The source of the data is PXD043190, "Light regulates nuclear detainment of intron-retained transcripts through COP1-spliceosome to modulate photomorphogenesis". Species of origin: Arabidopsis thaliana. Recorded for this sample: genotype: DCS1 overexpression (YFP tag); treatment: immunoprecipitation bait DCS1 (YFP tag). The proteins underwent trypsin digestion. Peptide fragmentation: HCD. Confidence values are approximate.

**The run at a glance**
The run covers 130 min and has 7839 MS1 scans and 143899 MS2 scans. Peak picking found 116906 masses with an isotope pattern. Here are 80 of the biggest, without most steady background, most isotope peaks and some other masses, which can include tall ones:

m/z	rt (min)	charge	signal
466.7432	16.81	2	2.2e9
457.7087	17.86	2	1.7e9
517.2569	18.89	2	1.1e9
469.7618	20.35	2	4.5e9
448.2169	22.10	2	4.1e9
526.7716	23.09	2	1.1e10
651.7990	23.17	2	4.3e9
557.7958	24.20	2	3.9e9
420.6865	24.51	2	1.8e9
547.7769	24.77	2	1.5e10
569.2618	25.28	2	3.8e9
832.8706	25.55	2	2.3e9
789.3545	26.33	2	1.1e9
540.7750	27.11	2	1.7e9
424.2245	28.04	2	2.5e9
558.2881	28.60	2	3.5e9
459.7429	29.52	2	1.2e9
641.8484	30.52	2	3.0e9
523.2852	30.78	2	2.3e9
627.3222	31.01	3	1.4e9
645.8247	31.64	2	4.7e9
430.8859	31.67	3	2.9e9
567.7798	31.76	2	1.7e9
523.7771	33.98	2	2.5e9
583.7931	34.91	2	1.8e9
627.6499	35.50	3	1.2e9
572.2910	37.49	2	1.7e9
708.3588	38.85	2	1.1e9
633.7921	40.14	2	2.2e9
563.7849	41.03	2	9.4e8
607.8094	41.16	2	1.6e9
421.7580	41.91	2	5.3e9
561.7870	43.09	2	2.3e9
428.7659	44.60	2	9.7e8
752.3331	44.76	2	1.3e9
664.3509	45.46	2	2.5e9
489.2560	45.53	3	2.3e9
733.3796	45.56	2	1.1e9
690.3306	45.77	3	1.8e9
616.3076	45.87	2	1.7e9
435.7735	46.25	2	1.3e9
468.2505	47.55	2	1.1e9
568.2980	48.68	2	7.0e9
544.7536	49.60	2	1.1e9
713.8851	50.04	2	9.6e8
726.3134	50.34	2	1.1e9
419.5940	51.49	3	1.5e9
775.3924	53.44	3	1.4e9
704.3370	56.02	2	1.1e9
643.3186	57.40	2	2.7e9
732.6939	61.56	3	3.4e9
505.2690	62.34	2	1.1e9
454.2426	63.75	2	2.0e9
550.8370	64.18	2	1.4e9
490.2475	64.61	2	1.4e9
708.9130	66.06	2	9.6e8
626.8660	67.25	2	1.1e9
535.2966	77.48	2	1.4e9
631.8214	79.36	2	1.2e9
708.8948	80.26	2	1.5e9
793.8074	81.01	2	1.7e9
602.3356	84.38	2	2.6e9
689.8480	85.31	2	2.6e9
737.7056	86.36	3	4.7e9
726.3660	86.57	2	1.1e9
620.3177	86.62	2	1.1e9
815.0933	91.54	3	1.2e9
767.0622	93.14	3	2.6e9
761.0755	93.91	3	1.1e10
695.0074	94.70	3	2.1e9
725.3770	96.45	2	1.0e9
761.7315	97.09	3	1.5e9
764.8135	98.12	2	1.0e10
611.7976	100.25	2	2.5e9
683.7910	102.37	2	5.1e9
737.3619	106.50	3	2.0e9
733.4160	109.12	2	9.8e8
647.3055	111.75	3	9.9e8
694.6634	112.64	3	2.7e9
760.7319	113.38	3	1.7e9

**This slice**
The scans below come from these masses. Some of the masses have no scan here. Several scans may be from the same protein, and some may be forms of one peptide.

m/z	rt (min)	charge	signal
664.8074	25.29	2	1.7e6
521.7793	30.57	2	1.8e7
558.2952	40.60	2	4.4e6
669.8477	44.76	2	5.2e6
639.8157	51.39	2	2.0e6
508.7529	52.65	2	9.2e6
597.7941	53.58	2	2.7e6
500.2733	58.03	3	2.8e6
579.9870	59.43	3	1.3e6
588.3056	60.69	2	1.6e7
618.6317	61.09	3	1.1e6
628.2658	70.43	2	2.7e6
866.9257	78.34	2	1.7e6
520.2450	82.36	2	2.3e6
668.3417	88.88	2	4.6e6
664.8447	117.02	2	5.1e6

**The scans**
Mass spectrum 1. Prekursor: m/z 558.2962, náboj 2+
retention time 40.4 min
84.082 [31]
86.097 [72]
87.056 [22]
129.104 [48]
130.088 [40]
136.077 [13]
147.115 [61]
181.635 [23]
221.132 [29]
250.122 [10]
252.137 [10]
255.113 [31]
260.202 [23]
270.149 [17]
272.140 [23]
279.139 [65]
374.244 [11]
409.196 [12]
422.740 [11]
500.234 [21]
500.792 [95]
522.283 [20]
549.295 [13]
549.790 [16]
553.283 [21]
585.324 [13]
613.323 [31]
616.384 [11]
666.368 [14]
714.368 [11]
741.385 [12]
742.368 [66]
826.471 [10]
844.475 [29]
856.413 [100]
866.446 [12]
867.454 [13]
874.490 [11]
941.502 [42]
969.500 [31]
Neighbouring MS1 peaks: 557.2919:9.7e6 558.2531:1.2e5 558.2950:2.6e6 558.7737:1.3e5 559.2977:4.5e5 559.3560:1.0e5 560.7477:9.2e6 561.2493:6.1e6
Leading candidate: DRPMLENLK, probability 99%
Source protein: Arginase 1, mitochondrial (ARGAH1, P46637)
What each peak is: imm. K-17 (84.082), imm. L/I (86.097), imm. N (87.056), y1-18 (129.104), y1-17 (130.088), y1 (147.115), b2-17 (255.113), y2 (260.202), b2 (272.140), y3 (374.244), y7^2 (422.740), b4 (500.234), y8^2 (500.792), precursor-17^2 (549.790), a5 (585.324), b5 (613.323), a6 (714.368), b6 (742.368), y7-18 (826.471), y7 (844.475), b7 (856.413), a8 (941.502), b8 (969.500)

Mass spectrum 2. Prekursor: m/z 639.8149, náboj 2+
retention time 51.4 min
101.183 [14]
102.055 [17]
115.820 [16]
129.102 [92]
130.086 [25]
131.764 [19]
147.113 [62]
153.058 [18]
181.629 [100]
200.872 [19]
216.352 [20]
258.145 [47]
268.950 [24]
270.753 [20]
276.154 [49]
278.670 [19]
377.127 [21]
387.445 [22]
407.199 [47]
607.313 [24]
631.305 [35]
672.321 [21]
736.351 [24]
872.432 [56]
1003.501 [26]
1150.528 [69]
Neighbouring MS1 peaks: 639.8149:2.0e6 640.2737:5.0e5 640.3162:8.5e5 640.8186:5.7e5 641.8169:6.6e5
Leading candidate: KGDEIESLMEK, probability 99%
Source protein: NAB domain-containing protein (At1g64330, A0A5S9WRX0)
What each peak is: imm. E (102.055), y1-18 (129.102), y1-17 (130.086), y1 (147.113), y2-18 (258.145), y2 (276.154), y3 (407.199), y5 (607.313), precursor-17^2 (631.305), b6 (672.321), y6 (736.351), b8 (872.432), y10 (1150.528)

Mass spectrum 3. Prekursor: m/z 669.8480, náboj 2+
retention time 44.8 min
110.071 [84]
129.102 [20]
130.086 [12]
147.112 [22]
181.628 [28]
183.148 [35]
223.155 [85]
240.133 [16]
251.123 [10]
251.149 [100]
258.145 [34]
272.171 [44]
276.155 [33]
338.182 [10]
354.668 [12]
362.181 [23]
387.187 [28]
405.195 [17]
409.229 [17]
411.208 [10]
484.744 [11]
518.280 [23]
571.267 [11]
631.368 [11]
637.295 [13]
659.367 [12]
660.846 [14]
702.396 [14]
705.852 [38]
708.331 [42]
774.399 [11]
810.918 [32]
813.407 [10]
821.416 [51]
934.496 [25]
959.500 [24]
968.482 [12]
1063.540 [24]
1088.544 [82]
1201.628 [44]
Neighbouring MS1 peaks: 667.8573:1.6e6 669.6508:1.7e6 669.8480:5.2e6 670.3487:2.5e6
Leading candidate: HLEEQALLEEK, probability 99%
Source protein: NAB domain-containing protein (At1g64330, A0A5S9WRX0)
What each peak is: imm. H (110.071), y1-18 (129.102), y1-17 (130.086), y1 (147.112), a2 (223.155), b2 (251.149), y2-18 (258.145), y2 (276.155), b6^2 (354.668), b3-18 (362.181), y3-18 (387.187), y3 (405.195), b7^2 (411.208), y4 (518.280), y5 (631.368), b5 (637.295), precursor-18^2 (660.846), y6 (702.396), b6 (708.331), b7 (821.416), b8 (934.496), y8 (959.500), b9 (1063.540), y9 (1088.544), y10 (1201.628)

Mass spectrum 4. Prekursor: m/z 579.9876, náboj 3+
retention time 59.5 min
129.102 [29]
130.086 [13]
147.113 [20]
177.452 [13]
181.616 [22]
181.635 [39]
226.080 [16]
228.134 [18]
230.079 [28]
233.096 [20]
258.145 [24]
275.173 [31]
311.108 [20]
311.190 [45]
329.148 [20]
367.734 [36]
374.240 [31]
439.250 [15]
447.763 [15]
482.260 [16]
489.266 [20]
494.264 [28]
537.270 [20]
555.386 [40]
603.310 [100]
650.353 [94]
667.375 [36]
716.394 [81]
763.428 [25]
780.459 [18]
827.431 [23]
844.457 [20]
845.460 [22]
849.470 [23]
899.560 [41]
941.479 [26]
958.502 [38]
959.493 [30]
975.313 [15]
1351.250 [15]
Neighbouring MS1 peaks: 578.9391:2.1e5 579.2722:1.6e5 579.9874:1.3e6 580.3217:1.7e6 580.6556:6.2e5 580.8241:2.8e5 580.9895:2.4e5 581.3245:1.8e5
Leading candidate: QEKPALLNQINDVQK, probability 99%
Source protein: NAB domain-containing protein (At1g64330, A0A5S9WRX0)
What each peak is: y1-18 (129.102), y1-17 (130.086), y1 (147.113), LN internal (228.134), ND internal (230.079), y2-17 (258.145), y2 (275.173), NDV internal (329.148), y3 (374.240), b8-17^2 (439.250), b8^2 (447.763), y4 (489.266), b5-17 (537.270), y5 (603.310), b6-17 (650.353), b6 (667.375), y6 (716.394), b7-17 (763.428), b7 (780.459), y7-17 (827.431), y7 (844.457), y8-17 (941.479), y8 (958.502)

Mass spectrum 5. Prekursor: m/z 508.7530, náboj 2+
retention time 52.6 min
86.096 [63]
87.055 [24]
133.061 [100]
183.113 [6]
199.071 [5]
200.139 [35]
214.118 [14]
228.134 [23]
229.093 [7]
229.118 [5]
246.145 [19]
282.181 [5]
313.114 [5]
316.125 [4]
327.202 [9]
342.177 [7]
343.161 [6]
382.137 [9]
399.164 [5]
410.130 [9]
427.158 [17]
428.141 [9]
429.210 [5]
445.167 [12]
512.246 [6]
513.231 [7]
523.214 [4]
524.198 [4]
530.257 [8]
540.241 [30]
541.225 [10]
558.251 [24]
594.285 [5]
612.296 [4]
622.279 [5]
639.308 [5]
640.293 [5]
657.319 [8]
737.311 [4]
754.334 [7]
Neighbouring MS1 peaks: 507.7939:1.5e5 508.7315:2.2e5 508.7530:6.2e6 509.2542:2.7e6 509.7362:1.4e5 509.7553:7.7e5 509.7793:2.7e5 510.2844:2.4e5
Leading candidate: ESNNLVNIN, probability 99%
Source protein: Large ribosomal subunit protein eL28y (RPL28C, Q9M0E2)
What each peak is: imm. L/I (86.096), imm. N (87.055), y1 (133.061), b2-18 (199.071), VN internal (214.118), y2-18 (228.134), NN internal (229.093), y2-17 (229.118), y2 (246.145), b3-18 (313.114), SNN internal (316.125), NLV internal (327.202), y3-18 (342.177), y3-17 (343.161), b4-18 (427.158), b4-17 (428.141), SNNL internal (429.210), b4 (445.167), a5 (530.257), b5-18 (540.241), b5-17 (541.225), b5 (558.251), b6-18 (639.308), b6-17 (640.293), b6 (657.319), b7-17 (754.334)

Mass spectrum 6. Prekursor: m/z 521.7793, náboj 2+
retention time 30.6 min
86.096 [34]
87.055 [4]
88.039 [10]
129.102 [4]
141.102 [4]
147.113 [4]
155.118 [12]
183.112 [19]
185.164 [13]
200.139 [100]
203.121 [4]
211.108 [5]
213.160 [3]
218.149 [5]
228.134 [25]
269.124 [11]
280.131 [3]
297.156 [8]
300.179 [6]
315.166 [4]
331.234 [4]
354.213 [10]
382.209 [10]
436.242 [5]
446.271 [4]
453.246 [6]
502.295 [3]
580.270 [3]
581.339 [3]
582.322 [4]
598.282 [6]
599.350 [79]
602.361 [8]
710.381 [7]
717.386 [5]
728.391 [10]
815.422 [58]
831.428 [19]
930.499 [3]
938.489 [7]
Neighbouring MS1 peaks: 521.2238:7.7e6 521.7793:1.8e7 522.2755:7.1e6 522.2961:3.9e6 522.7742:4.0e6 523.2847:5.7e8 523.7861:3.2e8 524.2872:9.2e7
Leading candidate: NLSEPGNIAK, probability 99%
Source protein: Uridylate kinase PUMPKIN, chloroplastic (PUMPKIN, Q9LSA9)
What each peak is: imm. L/I (86.096), a1 (87.055), y1-18 (129.102), y1 (147.113), a2 (200.139), b2-17 (211.108), y2 (218.149), b2 (228.134), PGN internal (269.124), b3-18 (297.156), y6^2 (300.179), b3 (315.166), y3 (331.234), PGNI internal (382.209), PGNIA internal (453.246), y5 (502.295), b6-18 (580.270), y6-17 (582.322), b6 (598.282), y6 (599.350), y7-18 (710.381), y7 (728.391), y8 (815.422)

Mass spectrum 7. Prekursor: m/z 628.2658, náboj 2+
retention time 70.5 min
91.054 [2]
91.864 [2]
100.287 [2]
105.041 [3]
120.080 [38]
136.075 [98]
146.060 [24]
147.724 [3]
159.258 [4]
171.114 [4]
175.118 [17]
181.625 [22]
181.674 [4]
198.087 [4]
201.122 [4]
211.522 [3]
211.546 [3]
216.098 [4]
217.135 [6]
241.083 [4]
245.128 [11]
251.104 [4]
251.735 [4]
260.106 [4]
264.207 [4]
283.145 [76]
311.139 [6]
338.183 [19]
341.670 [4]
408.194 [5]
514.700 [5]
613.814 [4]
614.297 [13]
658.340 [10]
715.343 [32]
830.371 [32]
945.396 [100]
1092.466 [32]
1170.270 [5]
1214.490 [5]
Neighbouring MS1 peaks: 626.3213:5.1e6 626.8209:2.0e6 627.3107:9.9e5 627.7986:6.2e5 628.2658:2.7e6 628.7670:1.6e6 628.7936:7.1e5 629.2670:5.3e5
Leading candidate: YFDDTFEYR, probability 99%
Source protein: Cyclin-dependent kinases regulatory subunit 1 (CKS1, O23249) (or a close relative)
What each peak is: imm. F (120.080), imm. Y (136.075), y1 (175.118), a2 (283.145), b2 (311.139), y2 (338.183), y4 (614.297), y5 (715.343), y6 (830.371), y7 (945.396), y8 (1092.466)

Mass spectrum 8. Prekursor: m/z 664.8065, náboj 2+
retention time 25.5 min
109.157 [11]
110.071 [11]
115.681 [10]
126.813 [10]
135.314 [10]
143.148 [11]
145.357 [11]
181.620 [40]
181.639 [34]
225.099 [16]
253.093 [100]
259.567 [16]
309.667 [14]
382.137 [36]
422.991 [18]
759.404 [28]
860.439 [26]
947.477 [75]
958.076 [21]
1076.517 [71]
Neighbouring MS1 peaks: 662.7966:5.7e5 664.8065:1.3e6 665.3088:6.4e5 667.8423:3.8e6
Leading candidate: DHESTLEEVNR, probability 90%
Source protein: NAB domain-containing protein (At1g64330, A0A5S9WRX0)
What each peak is: imm. H (110.071), a2 (225.099), b2 (253.093), b3 (382.137), y6 (759.404), y7 (860.439), y8 (947.477), y9 (1076.517)

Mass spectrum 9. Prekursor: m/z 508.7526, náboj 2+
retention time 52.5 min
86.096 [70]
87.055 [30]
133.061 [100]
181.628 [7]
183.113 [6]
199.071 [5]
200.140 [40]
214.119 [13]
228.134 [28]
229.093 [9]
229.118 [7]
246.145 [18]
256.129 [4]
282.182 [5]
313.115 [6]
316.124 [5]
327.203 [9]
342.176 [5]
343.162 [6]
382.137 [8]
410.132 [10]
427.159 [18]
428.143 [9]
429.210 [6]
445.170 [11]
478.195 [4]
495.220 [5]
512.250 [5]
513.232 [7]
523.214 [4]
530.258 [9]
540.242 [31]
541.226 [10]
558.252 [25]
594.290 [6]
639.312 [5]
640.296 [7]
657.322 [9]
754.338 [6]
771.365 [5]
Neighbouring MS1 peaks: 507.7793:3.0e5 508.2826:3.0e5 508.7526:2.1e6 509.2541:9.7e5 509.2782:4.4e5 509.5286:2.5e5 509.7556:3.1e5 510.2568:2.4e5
The same precursor as scan 5 and at about the same time. The peaks in common include that scan's b4, b5, b6, y1 and y2.
Leading candidate: ESNNLVNIN, probability 99%
Source protein: Large ribosomal subunit protein eL28y (RPL28C, Q9M0E2)
What each peak is: imm. L/I (86.096), imm. N (87.055), y1 (133.061), b2-18 (199.071), VN internal (214.119), y2-18 (228.134), NN internal (229.093), y2-17 (229.118), y2 (246.145), b3-18 (313.115), SNN internal (316.124), NLV internal (327.203), y3-18 (342.176), y3-17 (343.162), b4-18 (427.159), b4-17 (428.143), SNNL internal (429.210), b4 (445.170), a5 (530.258), b5-18 (540.242), b5-17 (541.226), b5 (558.252), b6-18 (639.312), b6-17 (640.296), b6 (657.322), b7-17 (754.338), b7 (771.365)

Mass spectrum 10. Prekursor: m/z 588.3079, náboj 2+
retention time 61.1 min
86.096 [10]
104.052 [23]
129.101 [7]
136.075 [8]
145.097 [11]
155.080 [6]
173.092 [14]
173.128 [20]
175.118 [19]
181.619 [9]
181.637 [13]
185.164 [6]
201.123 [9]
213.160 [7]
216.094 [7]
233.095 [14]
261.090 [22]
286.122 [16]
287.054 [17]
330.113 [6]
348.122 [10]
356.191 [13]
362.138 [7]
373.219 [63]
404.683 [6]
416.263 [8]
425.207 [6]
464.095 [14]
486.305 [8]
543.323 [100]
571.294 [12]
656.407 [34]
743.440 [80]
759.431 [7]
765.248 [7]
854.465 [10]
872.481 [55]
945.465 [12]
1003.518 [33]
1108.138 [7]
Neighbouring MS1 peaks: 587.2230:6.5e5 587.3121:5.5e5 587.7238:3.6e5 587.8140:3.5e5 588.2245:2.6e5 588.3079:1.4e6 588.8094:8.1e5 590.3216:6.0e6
Leading candidate: ATMESIGIPTR, probability 99%
Source protein: Uridylate kinase PUMPKIN, chloroplastic (PUMPKIN, Q9LSA9)
What each peak is: imm. L/I (86.096), imm. M (104.052), a2 (145.097), b2-18 (155.080), b2 (173.092), SI-28 internal (173.128), y1 (175.118), SI internal (201.123), TM internal (233.095), ME internal (261.090), b3-18 (286.122), MES-18 internal (330.113), MES internal (348.122), y3-17 (356.191), TME internal (362.138), y3 (373.219), y4 (486.305), y5 (543.323), y6 (656.407), y7 (743.440), y8-18 (854.465), y8 (872.481), y9 (1003.518)

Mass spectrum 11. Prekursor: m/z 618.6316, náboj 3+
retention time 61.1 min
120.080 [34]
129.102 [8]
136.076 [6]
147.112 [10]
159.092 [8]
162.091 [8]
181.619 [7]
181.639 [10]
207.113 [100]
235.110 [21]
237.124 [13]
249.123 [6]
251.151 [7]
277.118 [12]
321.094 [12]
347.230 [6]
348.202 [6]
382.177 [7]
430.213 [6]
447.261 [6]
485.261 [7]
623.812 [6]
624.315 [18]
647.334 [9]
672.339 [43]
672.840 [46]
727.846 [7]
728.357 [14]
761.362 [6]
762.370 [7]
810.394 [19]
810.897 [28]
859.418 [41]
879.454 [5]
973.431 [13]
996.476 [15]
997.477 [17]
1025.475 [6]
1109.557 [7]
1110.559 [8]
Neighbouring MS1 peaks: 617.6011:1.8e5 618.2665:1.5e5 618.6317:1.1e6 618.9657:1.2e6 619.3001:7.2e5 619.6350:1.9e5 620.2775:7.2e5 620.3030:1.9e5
Leading candidate: SFFEPHLHPDNGESLK, probability 99%
Source protein: NAB domain-containing protein (At1g64330, A0A5S9WRX0)
What each peak is: imm. F (120.080), y1-18 (129.102), y1 (147.112), a2 (207.113), b2 (235.110), FE-28 internal (249.123), HL internal (251.151), FE internal (277.118), y3 (347.230), PHL internal (348.202), b3 (382.177), y8^2 (430.213), PHLH internal (485.261), y11^2 (623.812), y6 (647.334), y12^2 (672.339), y12^2 13C (672.840), y13-18^2 (727.846), y13-17^2 (728.357), y7 (762.370), y14^2 (810.394), y14^2 13C (810.897), y8 (859.418), y9 (996.476), y9 13C (997.477), y10 (1109.557), y10 13C (1110.559)

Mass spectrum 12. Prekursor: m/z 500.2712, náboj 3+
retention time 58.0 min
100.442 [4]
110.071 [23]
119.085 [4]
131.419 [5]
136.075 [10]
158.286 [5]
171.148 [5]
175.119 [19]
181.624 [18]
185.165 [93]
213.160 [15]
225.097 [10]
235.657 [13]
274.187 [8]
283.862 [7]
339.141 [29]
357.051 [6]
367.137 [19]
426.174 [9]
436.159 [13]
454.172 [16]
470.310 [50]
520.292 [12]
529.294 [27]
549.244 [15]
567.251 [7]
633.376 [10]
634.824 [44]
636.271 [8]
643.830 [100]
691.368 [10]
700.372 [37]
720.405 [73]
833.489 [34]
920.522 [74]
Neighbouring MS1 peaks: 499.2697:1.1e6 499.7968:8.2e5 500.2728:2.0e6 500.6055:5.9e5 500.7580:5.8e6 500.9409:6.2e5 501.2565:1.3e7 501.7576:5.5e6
Leading candidate: VIGGDHSISYPVVR, probability 50% / VLGGDHSISYPVVR, probability 50%
I/L variants: identical fragment masses.
Source protein: Arginase 1, mitochondrial (ARGAH1, P46637) (or a close relative)
What each peak is (first sequence): imm. H (110.071), imm. Y (136.075), y1 (175.119), a2 (185.165), b2 (213.160), HS internal (225.097), y4^2 (235.657), y2 (274.187), GGDH internal (367.137), y4 (470.310), y9-18^2 (520.292), y9^2 (529.294), y5 (633.376), y12-18^2 (634.824), y12^2 (643.830), y13-18^2 (691.368), y13^2 (700.372), y6 (720.405), y7 (833.489), y8 (920.522)

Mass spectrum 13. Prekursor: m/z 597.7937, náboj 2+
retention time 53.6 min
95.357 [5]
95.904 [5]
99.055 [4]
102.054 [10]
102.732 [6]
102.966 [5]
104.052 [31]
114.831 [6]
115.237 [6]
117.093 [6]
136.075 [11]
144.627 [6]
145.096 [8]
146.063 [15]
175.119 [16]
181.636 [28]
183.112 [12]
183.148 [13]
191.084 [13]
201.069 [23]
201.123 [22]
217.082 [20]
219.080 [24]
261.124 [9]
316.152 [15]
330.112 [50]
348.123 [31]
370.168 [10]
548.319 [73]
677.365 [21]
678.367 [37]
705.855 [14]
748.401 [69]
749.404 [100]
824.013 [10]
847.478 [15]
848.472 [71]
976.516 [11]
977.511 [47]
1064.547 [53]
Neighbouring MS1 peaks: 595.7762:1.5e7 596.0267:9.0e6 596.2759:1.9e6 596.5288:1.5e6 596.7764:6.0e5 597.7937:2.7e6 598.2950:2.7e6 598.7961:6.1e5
Leading candidate: MSEVAEPYIR, probability 99%
Source protein: Uridylate kinase PUMPKIN, chloroplastic (PUMPKIN, Q9LSA9)
What each peak is: imm. E (102.054), imm. M (104.052), imm. Y (136.075), y1 (175.119), a2 (191.084), b2-18 (201.069), SE internal (217.082), b2 (219.080), PY internal (261.124), SEV internal (316.152), b3-18 (330.112), b3 (348.123), y4 (548.319), y5 (677.365), y6 (748.401), y7 (847.478), y8 (976.516)

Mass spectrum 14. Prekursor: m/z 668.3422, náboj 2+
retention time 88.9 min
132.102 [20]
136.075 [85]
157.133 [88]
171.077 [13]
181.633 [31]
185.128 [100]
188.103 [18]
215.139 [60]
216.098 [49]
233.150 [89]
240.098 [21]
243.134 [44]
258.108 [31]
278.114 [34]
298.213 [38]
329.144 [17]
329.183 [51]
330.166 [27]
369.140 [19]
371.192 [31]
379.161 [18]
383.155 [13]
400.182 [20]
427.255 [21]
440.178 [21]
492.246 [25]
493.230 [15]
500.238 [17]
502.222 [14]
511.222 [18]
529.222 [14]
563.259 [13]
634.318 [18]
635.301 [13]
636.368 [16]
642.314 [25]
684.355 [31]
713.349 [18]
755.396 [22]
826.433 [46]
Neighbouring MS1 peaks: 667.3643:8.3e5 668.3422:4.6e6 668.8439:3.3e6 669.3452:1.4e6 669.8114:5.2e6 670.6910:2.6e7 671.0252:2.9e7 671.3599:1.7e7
Leading candidate: ALLEQEAAYNTL, probability 99%
Source protein: NAB domain-containing protein (At1g64330, A0A5S9WRX0)
What each peak is: y1 (132.102), imm. Y (136.075), a2 (157.133), b2 (185.128), NT-28 internal (188.103), y2-18 (215.139), NT internal (216.098), y2 (233.150), EQ-18 internal (240.098), LE internal (243.134), EQ internal (258.108), YN internal (278.114), b3 (298.213), QEA internal (329.144), y3-18 (329.183), y3-17 (330.166), LEQ internal (371.192), YNT internal (379.161), QEAA internal (400.182), b4 (427.255), y4-18 (492.246), y4-17 (493.230), LEQE internal (500.238), y6-18 (634.318), y6-17 (635.301), b6 (684.355), b7 (755.396), b8 (826.433)

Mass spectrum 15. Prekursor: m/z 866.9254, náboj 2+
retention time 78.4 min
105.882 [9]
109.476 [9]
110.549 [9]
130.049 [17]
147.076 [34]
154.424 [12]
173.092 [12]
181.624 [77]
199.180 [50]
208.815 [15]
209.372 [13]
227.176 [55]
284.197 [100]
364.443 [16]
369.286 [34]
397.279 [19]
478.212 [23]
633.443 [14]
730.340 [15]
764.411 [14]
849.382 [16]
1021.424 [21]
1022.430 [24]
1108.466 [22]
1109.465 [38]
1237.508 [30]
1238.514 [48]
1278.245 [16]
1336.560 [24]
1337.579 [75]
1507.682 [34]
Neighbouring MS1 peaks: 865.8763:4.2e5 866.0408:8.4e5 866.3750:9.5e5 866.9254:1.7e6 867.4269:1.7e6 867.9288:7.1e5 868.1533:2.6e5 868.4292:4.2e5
Leading candidate: ILGIVESGDIEEDESK, probability 99%
Source protein: NAB domain-containing protein (At1g64330, A0A5S9WRX0)
What each peak is: a2 (199.180), b2 (227.176), b3 (284.197), a4 (369.286), b4 (397.279), y4 (478.212), y7 (849.382), y9 (1021.424), y9 13C (1022.430), y10 (1108.466), y11 (1237.508), y12 (1336.560)

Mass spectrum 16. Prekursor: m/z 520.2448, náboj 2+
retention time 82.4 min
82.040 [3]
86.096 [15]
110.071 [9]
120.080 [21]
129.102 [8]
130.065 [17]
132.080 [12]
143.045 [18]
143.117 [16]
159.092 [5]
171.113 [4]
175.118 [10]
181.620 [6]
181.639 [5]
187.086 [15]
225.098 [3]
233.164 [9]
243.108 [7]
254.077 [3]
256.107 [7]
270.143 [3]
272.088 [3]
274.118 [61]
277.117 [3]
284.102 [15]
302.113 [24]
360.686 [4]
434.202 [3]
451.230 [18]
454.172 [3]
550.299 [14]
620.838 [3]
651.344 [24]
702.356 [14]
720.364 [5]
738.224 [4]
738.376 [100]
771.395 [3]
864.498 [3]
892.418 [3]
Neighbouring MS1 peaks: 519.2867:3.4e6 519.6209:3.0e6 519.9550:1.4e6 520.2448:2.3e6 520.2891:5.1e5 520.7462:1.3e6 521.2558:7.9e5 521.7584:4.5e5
Leading candidate: DWSTVFER, probability 98%
Source protein: NADH dehydrogenase [ubiquinone] iron-sulfur protein 8-B, mitochondrial (At1g16700, Q9FX83)
What each peak is: imm. F (120.080), imm. W (159.092), y1 (175.118), a2 (274.118), FE internal (277.117), b2-18 (284.102), b2 (302.113), y6-18^2 (360.686), y3-17 (434.202), y3 (451.230), y4 (550.299), y5 (651.344), y6-18 (720.364), y6 (738.376)

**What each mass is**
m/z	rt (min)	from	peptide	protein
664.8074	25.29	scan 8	DHESTLEEVNR	NAB domain-containing protein (A0A5S9WRX0)
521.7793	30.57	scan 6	NLSEPGNIAK	PUMPKIN
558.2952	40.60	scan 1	DRPMLENLK	ARGAH1
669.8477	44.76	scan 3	HLEEQALLEEK	NAB domain-containing protein (A0A5S9WRX0)
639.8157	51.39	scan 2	KGDEIESLMEK	NAB domain-containing protein (A0A5S9WRX0)
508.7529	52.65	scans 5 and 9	ESNNLVNIN	RPL28C
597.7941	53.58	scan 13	MSEVAEPYIR	PUMPKIN
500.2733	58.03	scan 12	VIGGDHSISYPVVR (I or L uncertain)	ARGAH1 (or a close relative)
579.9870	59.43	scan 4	QEKPALLNQINDVQK	NAB domain-containing protein (A0A5S9WRX0)
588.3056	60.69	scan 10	ATMESIGIPTR	PUMPKIN
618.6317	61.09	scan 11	SFFEPHLHPDNGESLK	NAB domain-containing protein (A0A5S9WRX0)
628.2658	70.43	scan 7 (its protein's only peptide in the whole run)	YFDDTFEYR	CKS1 (or a close relative) (rests on one peptide)
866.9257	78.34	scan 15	ILGIVESGDIEEDESK	NAB domain-containing protein (A0A5S9WRX0)
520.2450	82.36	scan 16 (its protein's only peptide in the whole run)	DWSTVFER	At1g16700 (rests on one peptide)
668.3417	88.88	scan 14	ALLEQEAAYNTL	NAB domain-containing protein (A0A5S9WRX0)
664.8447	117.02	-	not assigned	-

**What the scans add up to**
- Scans 1 and 12: 2 peptides of Arginase 1, mitochondrial (ARGAH1, P46637). These scans cover residues 156-169 and 249-257 of its 342 residues. 1 of the peptides could also come from a close relative.
- Scans 2, 3, 4, 8, 11, 14 and 15: 7 peptides of NAB domain-containing protein (At1g64330, A0A5S9WRX0). These scans cover residues 12-27, 40-55, 224-234, 251-277, 354-364 and 400-410 of its 555 residues.
- Scans 6, 10 and 13: 3 peptides of Uridylate kinase PUMPKIN, chloroplastic (PUMPKIN, Q9LSA9). These scans cover residues 181-191, 198-207 and 307-316 of its 339 residues.